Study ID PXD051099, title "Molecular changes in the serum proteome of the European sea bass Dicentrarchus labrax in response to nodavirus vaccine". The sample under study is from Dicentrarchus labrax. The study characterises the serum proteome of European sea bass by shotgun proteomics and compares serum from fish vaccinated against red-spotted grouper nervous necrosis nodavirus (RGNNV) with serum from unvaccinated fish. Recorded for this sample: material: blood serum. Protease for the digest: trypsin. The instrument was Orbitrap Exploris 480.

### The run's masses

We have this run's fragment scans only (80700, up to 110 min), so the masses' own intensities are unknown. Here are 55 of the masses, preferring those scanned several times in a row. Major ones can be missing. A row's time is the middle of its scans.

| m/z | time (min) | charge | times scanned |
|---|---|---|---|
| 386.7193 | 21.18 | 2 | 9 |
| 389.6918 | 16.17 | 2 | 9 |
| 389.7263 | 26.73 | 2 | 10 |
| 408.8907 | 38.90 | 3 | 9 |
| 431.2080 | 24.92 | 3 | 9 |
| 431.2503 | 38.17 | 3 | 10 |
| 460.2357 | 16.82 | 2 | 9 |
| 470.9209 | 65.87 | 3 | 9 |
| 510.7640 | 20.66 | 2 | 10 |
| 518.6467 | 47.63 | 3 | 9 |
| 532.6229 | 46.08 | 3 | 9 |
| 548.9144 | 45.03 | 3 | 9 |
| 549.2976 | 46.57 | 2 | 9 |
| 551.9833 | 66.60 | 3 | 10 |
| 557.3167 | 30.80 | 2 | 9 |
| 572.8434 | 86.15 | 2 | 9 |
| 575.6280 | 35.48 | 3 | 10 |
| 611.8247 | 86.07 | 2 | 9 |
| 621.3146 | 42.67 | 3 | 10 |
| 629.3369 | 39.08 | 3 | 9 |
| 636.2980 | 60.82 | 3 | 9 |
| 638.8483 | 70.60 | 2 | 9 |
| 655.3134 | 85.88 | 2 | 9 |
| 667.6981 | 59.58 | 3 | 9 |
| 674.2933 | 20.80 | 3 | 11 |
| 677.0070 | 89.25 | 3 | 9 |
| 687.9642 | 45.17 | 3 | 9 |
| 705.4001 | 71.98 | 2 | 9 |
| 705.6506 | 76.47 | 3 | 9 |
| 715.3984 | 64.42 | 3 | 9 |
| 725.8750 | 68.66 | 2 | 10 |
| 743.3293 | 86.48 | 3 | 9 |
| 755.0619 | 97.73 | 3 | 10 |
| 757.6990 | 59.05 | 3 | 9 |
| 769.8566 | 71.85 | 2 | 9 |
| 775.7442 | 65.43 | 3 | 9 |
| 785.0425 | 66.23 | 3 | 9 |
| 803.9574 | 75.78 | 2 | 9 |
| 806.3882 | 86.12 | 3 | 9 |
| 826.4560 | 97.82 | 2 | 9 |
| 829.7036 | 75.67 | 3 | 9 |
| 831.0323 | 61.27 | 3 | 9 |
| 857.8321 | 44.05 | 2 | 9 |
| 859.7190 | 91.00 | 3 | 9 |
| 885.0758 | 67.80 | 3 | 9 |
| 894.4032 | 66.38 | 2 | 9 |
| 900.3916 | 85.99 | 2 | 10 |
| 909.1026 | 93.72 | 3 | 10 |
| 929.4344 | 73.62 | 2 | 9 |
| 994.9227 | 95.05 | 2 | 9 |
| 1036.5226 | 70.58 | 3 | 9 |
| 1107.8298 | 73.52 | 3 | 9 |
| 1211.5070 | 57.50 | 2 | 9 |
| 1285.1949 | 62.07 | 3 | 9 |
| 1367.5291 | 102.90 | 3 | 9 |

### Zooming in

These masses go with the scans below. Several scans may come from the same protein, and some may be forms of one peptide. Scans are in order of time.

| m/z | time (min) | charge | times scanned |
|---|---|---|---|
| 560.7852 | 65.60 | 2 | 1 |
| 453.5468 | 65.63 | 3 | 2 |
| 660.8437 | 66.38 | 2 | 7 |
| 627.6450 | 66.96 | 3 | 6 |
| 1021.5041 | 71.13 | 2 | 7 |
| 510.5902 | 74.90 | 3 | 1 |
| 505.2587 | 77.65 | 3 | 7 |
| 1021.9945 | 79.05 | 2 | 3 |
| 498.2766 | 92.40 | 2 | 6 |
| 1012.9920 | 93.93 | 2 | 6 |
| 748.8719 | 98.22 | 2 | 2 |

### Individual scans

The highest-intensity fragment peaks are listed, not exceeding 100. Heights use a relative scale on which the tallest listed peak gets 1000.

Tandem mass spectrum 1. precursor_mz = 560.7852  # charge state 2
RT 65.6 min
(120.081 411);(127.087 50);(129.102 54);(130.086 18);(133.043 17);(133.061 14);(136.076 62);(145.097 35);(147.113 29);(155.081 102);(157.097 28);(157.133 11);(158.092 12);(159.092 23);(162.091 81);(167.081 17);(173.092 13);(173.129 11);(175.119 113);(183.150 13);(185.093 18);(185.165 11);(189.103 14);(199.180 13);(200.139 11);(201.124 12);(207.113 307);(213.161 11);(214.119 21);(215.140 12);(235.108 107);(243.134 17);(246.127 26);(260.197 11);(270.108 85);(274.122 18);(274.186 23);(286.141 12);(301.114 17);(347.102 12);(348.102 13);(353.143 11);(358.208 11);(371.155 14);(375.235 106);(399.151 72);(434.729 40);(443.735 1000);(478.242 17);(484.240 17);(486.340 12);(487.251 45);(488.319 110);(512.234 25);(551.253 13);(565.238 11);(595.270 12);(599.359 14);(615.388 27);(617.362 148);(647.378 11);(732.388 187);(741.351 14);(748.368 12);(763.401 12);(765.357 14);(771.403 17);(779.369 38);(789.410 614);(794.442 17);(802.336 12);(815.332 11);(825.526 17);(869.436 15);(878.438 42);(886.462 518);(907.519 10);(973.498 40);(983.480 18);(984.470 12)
Top candidate: FSPGDEITVR
How sure: 99%
Source protein: Sushi domain-containing protein (A0A8C4NNZ1)
Peak identities: 120.081 -> F immonium; 127.087 -> int. PG-CO; 155.081 -> int. PG; 157.097 -> int. SP-CO; 158.092 -> y1-NH3; 167.081 -> int. SP-H2O; 173.129 -> int. TV-CO; 175.119 -> y1; 185.093 -> int. SP; 201.124 -> int. TV; 207.113 -> a2; 215.140 -> int. IT; 235.108 -> b2; 243.134 -> int. EI; 270.108 -> int. PGD; 274.186 -> y2; 358.208 -> y3-NH3; 375.235 -> y3; 399.151 -> int. PGDE; 434.729 -> y8-H2O++; 443.735 -> y8++; 478.242 -> y9-H2O++; 487.251 -> y9++; 488.319 -> y4; 512.234 -> int. PGDEI; 617.362 -> y5; 732.388 -> y6; 771.403 -> y7-H2O; 789.410 -> y7; 869.436 -> y8-NH3; 886.462 -> y8; 973.498 -> y9

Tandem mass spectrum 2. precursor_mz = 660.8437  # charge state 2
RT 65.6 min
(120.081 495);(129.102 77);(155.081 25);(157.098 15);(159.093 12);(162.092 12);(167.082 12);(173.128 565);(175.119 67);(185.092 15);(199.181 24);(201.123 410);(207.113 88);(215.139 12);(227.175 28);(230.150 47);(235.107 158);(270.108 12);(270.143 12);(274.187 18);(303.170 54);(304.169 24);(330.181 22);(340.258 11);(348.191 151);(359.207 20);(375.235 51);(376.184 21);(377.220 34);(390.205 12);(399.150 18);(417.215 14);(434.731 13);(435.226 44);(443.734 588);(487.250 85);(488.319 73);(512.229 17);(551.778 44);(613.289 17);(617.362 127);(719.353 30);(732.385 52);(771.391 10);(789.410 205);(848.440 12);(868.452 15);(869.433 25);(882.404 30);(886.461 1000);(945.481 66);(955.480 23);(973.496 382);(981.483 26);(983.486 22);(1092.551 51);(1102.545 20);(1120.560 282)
Compared with scan 1, this peptide measures about 200.12 Da heavier. Shared peaks include scan 1's y4, y5, y6, y7, y8, y8++, y9 and y9++. Moved by the same mass: that scan's b2 to 435.226 (b4 here).
Top candidate: SLFSPGDEITVR
How sure: 99%
Source protein: Sushi domain-containing protein (A0A8C4NNZ1)
Peak identities: 120.081 -> F immonium; 155.081 -> int. PG; 157.098 -> int. SP-CO; 167.082 -> int. SP-H2O; 173.128 -> a2; 175.119 -> y1; 185.092 -> int. SP; 201.123 -> b2; 207.113 -> int. FS-CO; 215.139 -> int. IT; 235.107 -> int. FS; 270.108 -> int. PGD; 274.187 -> y2; 330.181 -> b3-H2O; 348.191 -> b3; 375.235 -> y3; 399.150 -> int. PGDE; 417.215 -> b4-H2O; 434.731 -> y8-H2O++; 435.226 -> b4; 443.734 -> y8++; 487.250 -> y9++; 488.319 -> y4; 551.778 -> y10-H2O++; 617.362 -> y5; 732.385 -> y6; 771.391 -> y7-H2O; 789.410 -> y7; 868.452 -> y8-H2O; 869.433 -> y8-NH3; 886.461 -> y8; 955.480 -> y9-H2O; 973.496 -> y9; 1102.545 -> y10-H2O; 1120.560 -> y10

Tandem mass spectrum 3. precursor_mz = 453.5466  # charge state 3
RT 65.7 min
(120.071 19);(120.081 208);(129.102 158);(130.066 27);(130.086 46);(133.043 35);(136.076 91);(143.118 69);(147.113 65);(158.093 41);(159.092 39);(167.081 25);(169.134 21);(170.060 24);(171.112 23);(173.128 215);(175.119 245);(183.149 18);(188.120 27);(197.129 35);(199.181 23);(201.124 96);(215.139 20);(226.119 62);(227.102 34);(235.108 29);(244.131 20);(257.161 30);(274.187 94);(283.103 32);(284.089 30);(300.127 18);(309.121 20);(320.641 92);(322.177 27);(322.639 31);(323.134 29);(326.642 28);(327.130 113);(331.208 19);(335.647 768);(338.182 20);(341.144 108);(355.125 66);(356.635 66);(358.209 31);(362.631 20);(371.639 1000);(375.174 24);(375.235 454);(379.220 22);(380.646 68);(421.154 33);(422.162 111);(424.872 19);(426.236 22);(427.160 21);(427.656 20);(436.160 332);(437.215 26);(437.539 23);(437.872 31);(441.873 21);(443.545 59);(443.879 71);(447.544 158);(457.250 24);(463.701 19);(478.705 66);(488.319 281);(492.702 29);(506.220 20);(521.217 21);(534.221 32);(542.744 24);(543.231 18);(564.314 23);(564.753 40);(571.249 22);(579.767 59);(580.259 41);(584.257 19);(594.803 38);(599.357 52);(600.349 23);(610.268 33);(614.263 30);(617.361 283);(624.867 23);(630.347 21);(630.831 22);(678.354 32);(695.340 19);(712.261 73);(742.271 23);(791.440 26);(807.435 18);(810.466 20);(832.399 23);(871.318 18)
Against scan 2, this peptide measures about 37.95 Da heavier. Shared peaks include that scan's b2, y1, y2, y3, y4 and y5. Moved by the same mass, divided by the ion's charge: scan 2's y9++ to 506.220.
Top candidate: SLFSPGDEITVR and a calcium ion in place of two protons (+37.947 Da), position not fixed by the fragments
How sure: 90%
Source protein: Sushi domain-containing protein (A0A8C4NNZ1)
Peak identities: 120.081 -> F immonium; 158.093 -> y1-NH3; 173.128 -> a2; 175.119 -> y1; 188.120 -> y3++; 201.124 -> b2; 257.161 -> y2-NH3; 274.187 -> y2; 358.209 -> y3-NH3; 375.235 -> y3; 447.544 -> precursor-H2O+++; 488.319 -> y4; 506.220 -> y9++; 571.249 -> y10-NH3++; 599.357 -> y5-H2O; 617.361 -> y5; 742.271 -> b7; 871.318 -> b8

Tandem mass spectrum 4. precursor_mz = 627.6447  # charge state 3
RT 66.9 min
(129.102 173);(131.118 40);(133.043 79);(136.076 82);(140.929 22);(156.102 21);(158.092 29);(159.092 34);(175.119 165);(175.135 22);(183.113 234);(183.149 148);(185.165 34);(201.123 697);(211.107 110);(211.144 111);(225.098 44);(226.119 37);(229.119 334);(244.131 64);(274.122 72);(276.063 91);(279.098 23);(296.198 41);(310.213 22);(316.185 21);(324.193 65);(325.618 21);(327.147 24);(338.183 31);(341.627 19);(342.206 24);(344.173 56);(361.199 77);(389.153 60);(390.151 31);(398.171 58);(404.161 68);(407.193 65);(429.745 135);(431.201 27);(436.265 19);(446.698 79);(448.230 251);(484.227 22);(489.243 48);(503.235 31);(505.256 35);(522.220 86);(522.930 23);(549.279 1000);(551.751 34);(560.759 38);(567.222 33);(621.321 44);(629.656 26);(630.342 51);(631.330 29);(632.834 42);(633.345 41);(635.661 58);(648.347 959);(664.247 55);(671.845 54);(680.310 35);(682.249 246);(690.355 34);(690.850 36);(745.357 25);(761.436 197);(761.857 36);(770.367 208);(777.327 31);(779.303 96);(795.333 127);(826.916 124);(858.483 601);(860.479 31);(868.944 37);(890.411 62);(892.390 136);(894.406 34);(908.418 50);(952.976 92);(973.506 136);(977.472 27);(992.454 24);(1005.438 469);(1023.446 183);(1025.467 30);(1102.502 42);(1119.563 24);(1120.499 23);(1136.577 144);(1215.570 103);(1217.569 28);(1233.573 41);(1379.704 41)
Top candidate: EVIC[Carbamidomethyl]DKYDPLVTSWR
How sure: 99%
Source protein: Sushi domain-containing protein (A0A8C4NNZ1)
Peak identities: 133.043 -> C(cam) immonium; 136.076 -> Y immonium; 158.092 -> y1-NH3; 159.092 -> W immonium; 175.119 -> y1; 183.149 -> int. PL-CO; 201.123 -> a2; 211.107 -> b2-H2O; 211.144 -> int. PL; 229.119 -> b2; 244.131 -> int. DK; 274.122 -> int. IC[Carbamidomethyl]; 276.063 -> int. C[Carbamidomethyl]D; 279.098 -> int. YD; 310.213 -> int. PLV; 324.193 -> b3-H2O; 342.206 -> b3; 344.173 -> y2-NH3; 361.199 -> y2; 404.161 -> int. C[Carbamidomethyl]DK; 407.193 -> int. DKY; 429.745 -> y7++; 431.201 -> y3-NH3; 448.230 -> y3; 484.227 -> b4-H2O; 522.220 -> int. DKYD; 549.279 -> y4; 551.751 -> b9-H2O++; 560.759 -> b9++; 567.222 -> int. C[Carbamidomethyl]DKY; 630.342 -> y5-H2O; 632.834 -> y10++; 648.347 -> y5; 690.355 -> y11++; 690.850 -> y11++ 13C; 745.357 -> b6; 761.436 -> y6; 761.857 -> y12-NH3++; 770.367 -> y12++; 826.916 -> y13++; 858.483 -> y7; 890.411 -> b7-H2O; 908.418 -> b7; 973.506 -> y8; 1005.438 -> b8-H2O; 1023.446 -> b8; 1120.499 -> b9; 1136.577 -> y9; 1215.570 -> b10-H2O; 1233.573 -> b10; 1379.704 -> y11

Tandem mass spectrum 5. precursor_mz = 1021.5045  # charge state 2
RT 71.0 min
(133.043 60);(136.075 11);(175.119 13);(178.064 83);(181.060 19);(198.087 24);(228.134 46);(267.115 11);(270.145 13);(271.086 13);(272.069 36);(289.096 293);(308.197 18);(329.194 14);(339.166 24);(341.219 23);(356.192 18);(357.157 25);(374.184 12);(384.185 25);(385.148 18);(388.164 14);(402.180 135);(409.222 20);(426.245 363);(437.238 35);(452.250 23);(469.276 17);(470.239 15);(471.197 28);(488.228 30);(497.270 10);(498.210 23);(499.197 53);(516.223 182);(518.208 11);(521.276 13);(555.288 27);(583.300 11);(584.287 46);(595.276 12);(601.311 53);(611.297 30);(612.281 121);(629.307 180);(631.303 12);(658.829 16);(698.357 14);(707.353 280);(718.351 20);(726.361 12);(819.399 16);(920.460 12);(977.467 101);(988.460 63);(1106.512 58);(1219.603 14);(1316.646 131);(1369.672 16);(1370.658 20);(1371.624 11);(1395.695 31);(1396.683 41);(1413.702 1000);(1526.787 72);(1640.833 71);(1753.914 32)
Top candidate: C[Carbamidomethyl]QLNLPPIEGTTYEPPGR
How sure: 99%
Source protein: Sushi domain-containing protein (A0A8C4NNZ1)
Peak identities: 133.043 -> a1; 136.075 -> Y immonium; 175.119 -> y1; 228.134 -> int. LN; 271.086 -> b2-H2O; 272.069 -> b2-NH3; 289.096 -> b2; 308.197 -> int. LPP; 329.194 -> y3; 341.219 -> int. LNL; 356.192 -> int. QLN; 374.184 -> a3; 402.180 -> b3; 409.222 -> y4-NH3; 426.245 -> y4; 437.238 -> int. PPIE; 469.276 -> int. QLNL; 488.228 -> a4; 498.210 -> b4-H2O; 499.197 -> b4-NH3; 516.223 -> b4; 555.288 -> y5; 601.311 -> a5; 611.297 -> b5-H2O; 612.281 -> b5-NH3; 629.307 -> b5; 658.829 -> y12++; 707.353 -> y13++; 718.351 -> y6; 726.361 -> b6; 819.399 -> y7; 977.467 -> y9; 1106.512 -> y10; 1219.603 -> y11; 1316.646 -> y12; 1395.695 -> y13-H2O; 1396.683 -> y13-NH3; 1413.702 -> y13; 1526.787 -> y14; 1640.833 -> y15; 1753.914 -> y16

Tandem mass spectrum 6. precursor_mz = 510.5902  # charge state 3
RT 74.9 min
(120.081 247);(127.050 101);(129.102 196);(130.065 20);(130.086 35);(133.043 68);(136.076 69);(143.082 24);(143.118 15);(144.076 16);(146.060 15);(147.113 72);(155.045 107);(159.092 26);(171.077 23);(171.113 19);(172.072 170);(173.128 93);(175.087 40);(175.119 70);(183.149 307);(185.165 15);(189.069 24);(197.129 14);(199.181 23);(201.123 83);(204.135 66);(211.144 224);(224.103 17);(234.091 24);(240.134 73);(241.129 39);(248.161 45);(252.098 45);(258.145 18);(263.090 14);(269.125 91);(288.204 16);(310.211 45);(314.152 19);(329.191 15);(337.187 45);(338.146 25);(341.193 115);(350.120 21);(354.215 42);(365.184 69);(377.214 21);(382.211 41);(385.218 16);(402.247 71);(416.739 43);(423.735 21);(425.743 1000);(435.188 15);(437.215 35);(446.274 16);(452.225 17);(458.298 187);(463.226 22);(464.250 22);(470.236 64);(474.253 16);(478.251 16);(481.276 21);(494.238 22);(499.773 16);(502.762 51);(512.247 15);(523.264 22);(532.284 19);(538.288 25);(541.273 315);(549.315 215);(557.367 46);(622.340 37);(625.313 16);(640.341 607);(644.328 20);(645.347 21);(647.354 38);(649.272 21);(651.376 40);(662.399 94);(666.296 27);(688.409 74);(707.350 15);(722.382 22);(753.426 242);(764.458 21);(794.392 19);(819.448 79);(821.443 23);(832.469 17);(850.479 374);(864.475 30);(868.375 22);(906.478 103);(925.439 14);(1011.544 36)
Top candidate: C[Carbamidomethyl]TEKFW[Oxidation]IFNLR
How sure: 40%
Alternatives: something else (60%)
Source protein: Sushi domain-containing protein (A0A8C4NNZ1), if the peptide is right
Peak identities: 120.081 -> F immonium; 133.043 -> a1; 159.092 -> W immonium; 175.119 -> y1; 234.091 -> a2; 288.204 -> y2; 385.218 -> y3-NH3; 402.247 -> y3; 532.284 -> y4-NH3; 549.315 -> y4; 649.272 -> b5-NH3; 662.399 -> y5; 666.296 -> b5; 864.475 -> y6; 868.375 -> b6; 1011.544 -> y7

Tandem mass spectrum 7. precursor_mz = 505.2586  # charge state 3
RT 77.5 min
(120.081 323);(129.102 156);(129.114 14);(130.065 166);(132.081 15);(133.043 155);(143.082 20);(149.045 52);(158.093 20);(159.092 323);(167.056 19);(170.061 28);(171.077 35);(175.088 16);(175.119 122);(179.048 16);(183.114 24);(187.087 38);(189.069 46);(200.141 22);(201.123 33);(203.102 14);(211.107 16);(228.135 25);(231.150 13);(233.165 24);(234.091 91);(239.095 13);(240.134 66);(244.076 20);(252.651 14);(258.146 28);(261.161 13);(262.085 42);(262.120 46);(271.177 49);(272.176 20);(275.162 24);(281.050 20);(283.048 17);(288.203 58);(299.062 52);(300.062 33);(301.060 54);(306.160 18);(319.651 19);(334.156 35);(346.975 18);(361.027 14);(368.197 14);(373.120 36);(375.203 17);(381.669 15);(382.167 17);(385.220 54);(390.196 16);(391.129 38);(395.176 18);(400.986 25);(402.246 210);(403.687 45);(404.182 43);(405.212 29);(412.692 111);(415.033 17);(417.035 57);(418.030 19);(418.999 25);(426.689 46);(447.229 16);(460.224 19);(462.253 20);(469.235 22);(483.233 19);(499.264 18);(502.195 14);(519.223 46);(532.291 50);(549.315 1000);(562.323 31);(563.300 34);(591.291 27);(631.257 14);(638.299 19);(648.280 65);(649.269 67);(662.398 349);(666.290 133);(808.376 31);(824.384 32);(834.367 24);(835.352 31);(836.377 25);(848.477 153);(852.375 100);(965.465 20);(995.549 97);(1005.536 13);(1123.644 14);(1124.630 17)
Top candidate: C[Carbamidomethyl]TEKFWIFNLR
How sure: 99%
Source protein: Sushi domain-containing protein (A0A8C4NNZ1)
Peak identities: 120.081 -> F immonium; 129.114 -> R immonium; 133.043 -> a1; 158.093 -> y1-NH3; 159.092 -> W immonium; 175.119 -> y1; 200.141 -> int. NL-CO; 228.135 -> int. NL; 233.165 -> int. IF-CO; 234.091 -> a2; 240.134 -> int. EK-H2O; 244.076 -> b2-H2O; 258.146 -> int. EK; 261.161 -> int. IF; 262.085 -> b2; 262.120 -> int. FN; 271.177 -> y2-NH3; 275.162 -> y4++; 288.203 -> y2; 306.160 -> int. FW-CO; 334.156 -> int. FW; 373.120 -> b3-H2O; 375.203 -> int. IFN; 385.220 -> y3-NH3; 391.129 -> b3; 402.246 -> y3; 405.212 -> int. EKF; 426.689 -> b6++; 462.253 -> int. KFW; 483.233 -> b7++; 502.195 -> b4-NH3; 519.223 -> b4; 532.291 -> y4-NH3; 549.315 -> y4; 562.323 -> y8++; 591.291 -> int. EKFW; 638.299 -> a5; 648.280 -> b5-H2O; 649.269 -> b5-NH3; 662.398 -> y5; 666.290 -> b5; 834.367 -> b6-H2O; 835.352 -> b6-NH3; 848.477 -> y6; 852.375 -> b6; 965.465 -> b7; 995.549 -> y7; 1123.644 -> y8

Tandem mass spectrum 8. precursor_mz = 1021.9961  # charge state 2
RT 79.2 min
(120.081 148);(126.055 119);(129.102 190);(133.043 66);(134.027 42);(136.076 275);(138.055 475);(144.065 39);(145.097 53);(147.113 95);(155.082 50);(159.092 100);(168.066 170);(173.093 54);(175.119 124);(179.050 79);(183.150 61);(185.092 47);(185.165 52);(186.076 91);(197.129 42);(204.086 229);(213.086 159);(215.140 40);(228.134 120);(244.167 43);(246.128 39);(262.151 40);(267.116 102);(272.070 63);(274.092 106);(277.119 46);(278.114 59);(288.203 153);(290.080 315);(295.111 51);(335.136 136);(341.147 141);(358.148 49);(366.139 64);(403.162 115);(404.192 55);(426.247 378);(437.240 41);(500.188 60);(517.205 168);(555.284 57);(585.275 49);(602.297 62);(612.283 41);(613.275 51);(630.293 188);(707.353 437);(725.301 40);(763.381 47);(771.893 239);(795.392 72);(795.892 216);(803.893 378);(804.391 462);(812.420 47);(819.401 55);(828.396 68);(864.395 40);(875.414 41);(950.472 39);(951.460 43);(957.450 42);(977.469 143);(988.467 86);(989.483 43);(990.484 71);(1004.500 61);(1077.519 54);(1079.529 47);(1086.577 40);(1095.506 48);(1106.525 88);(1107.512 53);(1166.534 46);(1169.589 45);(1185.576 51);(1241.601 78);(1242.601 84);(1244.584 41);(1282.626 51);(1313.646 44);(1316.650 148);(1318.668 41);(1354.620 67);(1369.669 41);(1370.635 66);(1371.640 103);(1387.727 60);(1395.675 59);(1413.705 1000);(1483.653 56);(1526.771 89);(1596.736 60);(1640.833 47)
Relative to scan 5, this peptide measures about 0.98 Da heavier. Shared peaks include that scan's y7, y9, y10, y12, y13, y13++, y14 and y15. Shifted by that mass: that scan's b2 to 290.080, b3 to 403.162, b4 to 517.205, b5 to 630.293.
Top candidate: C[Carbamidomethyl]Q[Deamidated]LNLPPIEGTTYEPPGR
How sure: 99%
Source protein: Sushi domain-containing protein (A0A8C4NNZ1)
Peak identities: 133.043 -> a1; 136.076 -> Y immonium; 175.119 -> y1; 272.070 -> b2-H2O; 290.080 -> b2; 403.162 -> b3; 426.247 -> y4; 437.240 -> int. PPIE; 500.188 -> b4-NH3; 517.205 -> b4; 555.284 -> y5; 602.297 -> a5; 612.283 -> b5-H2O; 613.275 -> b5-NH3; 630.293 -> b5; 707.353 -> y13++; 819.401 -> y7; 977.469 -> y9; 1106.525 -> y10; 1316.650 -> y12; 1395.675 -> y13-H2O; 1413.705 -> y13; 1526.771 -> y14; 1640.833 -> y15

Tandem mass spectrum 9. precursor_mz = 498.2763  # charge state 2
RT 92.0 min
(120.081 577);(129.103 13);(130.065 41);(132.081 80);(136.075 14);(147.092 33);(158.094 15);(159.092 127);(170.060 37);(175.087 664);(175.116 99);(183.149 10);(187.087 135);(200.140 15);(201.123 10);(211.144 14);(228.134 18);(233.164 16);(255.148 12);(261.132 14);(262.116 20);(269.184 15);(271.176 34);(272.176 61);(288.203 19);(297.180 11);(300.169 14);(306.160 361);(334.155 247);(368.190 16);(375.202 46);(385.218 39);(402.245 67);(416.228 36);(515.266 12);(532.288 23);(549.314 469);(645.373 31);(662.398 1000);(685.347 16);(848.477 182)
Against scan 7, the neutral mass is about 518.22 Da lighter. Shared peaks include scan 7's y2, y3, y4, y5 and y6. Moved by the same mass: that scan's b6 to 334.155 (b2 here).
Top candidate: FWIFNLR
How sure: 99%
Source protein: Sushi domain-containing protein (A0A8C4NNZ1)
Peak identities: 120.081 -> F immonium; 158.094 -> y1-NH3; 159.092 -> W immonium; 200.140 -> int. NL-CO; 228.134 -> int. NL; 262.116 -> int. FN; 271.176 -> y2-NH3; 272.176 -> int. WI-CO; 288.203 -> y2; 300.169 -> int. WI; 306.160 -> a2; 334.155 -> b2; 375.202 -> int. IFN; 385.218 -> y3-NH3; 402.245 -> y3; 416.228 -> y6-NH3++; 532.288 -> y4-NH3; 549.314 -> y4; 645.373 -> y5-NH3; 662.398 -> y5; 848.477 -> y6

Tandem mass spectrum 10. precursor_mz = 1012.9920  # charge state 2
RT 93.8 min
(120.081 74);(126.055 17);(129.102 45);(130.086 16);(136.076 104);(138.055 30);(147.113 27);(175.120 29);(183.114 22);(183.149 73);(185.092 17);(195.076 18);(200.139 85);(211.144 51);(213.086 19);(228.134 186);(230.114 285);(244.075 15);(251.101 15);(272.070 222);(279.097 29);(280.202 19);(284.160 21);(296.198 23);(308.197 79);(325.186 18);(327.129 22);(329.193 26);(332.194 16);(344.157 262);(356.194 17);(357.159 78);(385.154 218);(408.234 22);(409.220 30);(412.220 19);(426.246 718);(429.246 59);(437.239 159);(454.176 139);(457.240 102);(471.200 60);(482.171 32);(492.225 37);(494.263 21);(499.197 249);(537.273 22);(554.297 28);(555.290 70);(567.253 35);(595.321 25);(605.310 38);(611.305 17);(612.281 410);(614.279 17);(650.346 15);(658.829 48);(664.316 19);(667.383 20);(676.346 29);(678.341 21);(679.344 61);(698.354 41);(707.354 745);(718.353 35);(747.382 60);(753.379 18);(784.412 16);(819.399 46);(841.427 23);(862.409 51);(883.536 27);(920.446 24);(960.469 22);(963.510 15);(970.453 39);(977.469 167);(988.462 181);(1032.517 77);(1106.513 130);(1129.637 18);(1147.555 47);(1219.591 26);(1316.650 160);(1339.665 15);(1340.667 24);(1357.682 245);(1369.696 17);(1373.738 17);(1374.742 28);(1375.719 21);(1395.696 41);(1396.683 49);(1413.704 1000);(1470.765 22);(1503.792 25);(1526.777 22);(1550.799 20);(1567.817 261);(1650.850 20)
Relative to scan 5, this peptide measures about 17.03 Da lighter. Recurring here: scan 5's y9, y10, y11, y12, y12++, y13, y13++ and y14. Moved by the same mass: scan 5's b2 to 272.070, b3 to 385.154, b4 to 499.197, b5 to 612.281.
Top candidate: C[Carbamidomethyl]Q[Ammonia-loss]LNLPPIEGTTYEPPGR
How sure: 70%
Alternatives: something else (30%)
Source protein: Sushi domain-containing protein (A0A8C4NNZ1), if the peptide is right
Peak identities: 136.076 -> Y immonium; 175.120 -> y1; 183.149 -> int. LP-CO; 200.139 -> int. LN-CO; 211.144 -> int. LP; 228.134 -> int. LN; 244.075 -> a2; 272.070 -> b2; 308.197 -> int. LPP; 325.186 -> int. NLP; 329.193 -> y3; 357.159 -> a3; 385.154 -> b3; 408.234 -> y4-H2O; 409.220 -> y4-NH3; 426.246 -> y4; 437.239 -> int. PPIE; 471.200 -> a4; 482.171 -> b4-NH3; 494.263 -> int. PPIEG; 499.197 -> b4; 537.273 -> y5-H2O; 555.290 -> y5; 612.281 -> b5; 658.829 -> y12++; 698.354 -> y13-H2O++; 707.354 -> y13++; 718.353 -> y6; 819.399 -> y7; 920.446 -> y8; 977.469 -> y9; 1106.513 -> y10; 1219.591 -> y11; 1316.650 -> y12; 1395.696 -> y13-H2O; 1396.683 -> y13-NH3; 1413.704 -> y13; 1526.777 -> y14

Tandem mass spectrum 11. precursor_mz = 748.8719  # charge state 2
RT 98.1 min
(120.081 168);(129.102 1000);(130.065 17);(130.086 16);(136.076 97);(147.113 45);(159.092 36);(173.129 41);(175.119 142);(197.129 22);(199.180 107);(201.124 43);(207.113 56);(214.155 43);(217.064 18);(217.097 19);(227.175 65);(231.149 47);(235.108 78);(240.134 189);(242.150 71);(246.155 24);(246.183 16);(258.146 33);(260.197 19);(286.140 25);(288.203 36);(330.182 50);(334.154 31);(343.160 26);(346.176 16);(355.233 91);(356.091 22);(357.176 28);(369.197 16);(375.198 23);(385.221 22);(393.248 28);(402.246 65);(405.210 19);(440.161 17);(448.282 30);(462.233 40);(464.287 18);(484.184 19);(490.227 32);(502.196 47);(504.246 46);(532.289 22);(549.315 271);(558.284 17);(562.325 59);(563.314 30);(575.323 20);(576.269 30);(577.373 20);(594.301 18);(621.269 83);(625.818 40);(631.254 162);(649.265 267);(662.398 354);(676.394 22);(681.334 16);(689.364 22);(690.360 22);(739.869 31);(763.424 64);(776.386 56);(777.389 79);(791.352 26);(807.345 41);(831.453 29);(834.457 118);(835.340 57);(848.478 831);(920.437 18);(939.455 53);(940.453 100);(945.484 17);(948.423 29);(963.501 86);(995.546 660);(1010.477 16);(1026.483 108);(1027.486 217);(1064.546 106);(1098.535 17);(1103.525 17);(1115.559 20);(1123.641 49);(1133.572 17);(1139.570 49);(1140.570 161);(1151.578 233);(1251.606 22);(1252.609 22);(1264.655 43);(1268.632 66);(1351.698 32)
Relative to scan 7, this peptide measures about 17.02 Da lighter. Shared peaks include scan 7's y2, y3, y4, y5, y6, y7, y8 and y8++. Moved by the same mass: that scan's b4 to 502.196, b5 to 649.265, b6 to 835.340, b7 to 948.423.
Top candidate: C[Pyro-carbamidomethyl]TEKFWIFNLR
How sure: 70%
Alternatives: something else (30%)
Source protein: Sushi domain-containing protein (A0A8C4NNZ1), if the peptide is right
Peak identities: 120.081 -> F immonium; 159.092 -> W immonium; 175.119 -> y1; 217.064 -> a2; 240.134 -> int. EK-H2O; 258.146 -> int. EK; 288.203 -> y2; 334.154 -> int. FW; 356.091 -> b3-H2O; 385.221 -> y3-NH3; 402.246 -> y3; 405.210 -> int. EKF; 484.184 -> b4-H2O; 502.196 -> b4; 532.289 -> y4-NH3; 549.315 -> y4; 562.325 -> y8++; 621.269 -> a5; 631.254 -> b5-H2O; 649.265 -> b5; 662.398 -> y5; 739.869 -> precursor-H2O++; 807.345 -> a6; 831.453 -> y6-NH3; 835.340 -> b6; 848.478 -> y6; 920.437 -> a7; 948.423 -> b7; 995.546 -> y7; 1123.641 -> y8

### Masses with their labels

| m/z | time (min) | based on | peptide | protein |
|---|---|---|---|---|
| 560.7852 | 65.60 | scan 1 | FSPGDEITVR | Sushi domain-containing protein (A0A8C4NNZ1) |
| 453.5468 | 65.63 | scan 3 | SLFSPGDEITVR with a calcium ion in place of two protons (+37.947 Da) (unlocalised) | Sushi domain-containing protein (A0A8C4NNZ1) |
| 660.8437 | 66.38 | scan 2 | SLFSPGDEITVR | Sushi domain-containing protein (A0A8C4NNZ1) |
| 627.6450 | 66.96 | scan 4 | EVIC[Carbamidomethyl]DKYDPLVTSWR | Sushi domain-containing protein (A0A8C4NNZ1) |
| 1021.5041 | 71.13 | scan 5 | C[Carbamidomethyl]QLNLPPIEGTTYEPPGR | Sushi domain-containing protein (A0A8C4NNZ1) |
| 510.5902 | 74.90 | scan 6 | C[Carbamidomethyl]TEKFW[Oxidation]IFNLR (only a guess) | Sushi domain-containing protein (A0A8C4NNZ1), if the peptide is right |
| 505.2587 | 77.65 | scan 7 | C[Carbamidomethyl]TEKFWIFNLR | Sushi domain-containing protein (A0A8C4NNZ1) |
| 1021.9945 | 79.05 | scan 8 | C[Carbamidomethyl]Q[Deamidated]LNLPPIEGTTYEPPGR | Sushi domain-containing protein (A0A8C4NNZ1) |
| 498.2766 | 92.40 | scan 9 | FWIFNLR | Sushi domain-containing protein (A0A8C4NNZ1) |
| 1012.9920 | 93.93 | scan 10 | C[Carbamidomethyl]Q[Ammonia-loss]LNLPPIEGTTYEPPGR (uncertain) | Sushi domain-containing protein (A0A8C4NNZ1), if the peptide is right |
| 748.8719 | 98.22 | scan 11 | C[Pyro-carbamidomethyl]TEKFWIFNLR (uncertain) | Sushi domain-containing protein (A0A8C4NNZ1), if the peptide is right |

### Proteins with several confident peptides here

- Scans 1, 2, 3, 4, 5, 7, 8 and 9: 6 peptides of Sushi domain-containing protein (A0A8C4NNZ1). These scans cover residues 271-311 and 333-347 of its 1129 residues. Scans 6, 10 and 11 may belong here too.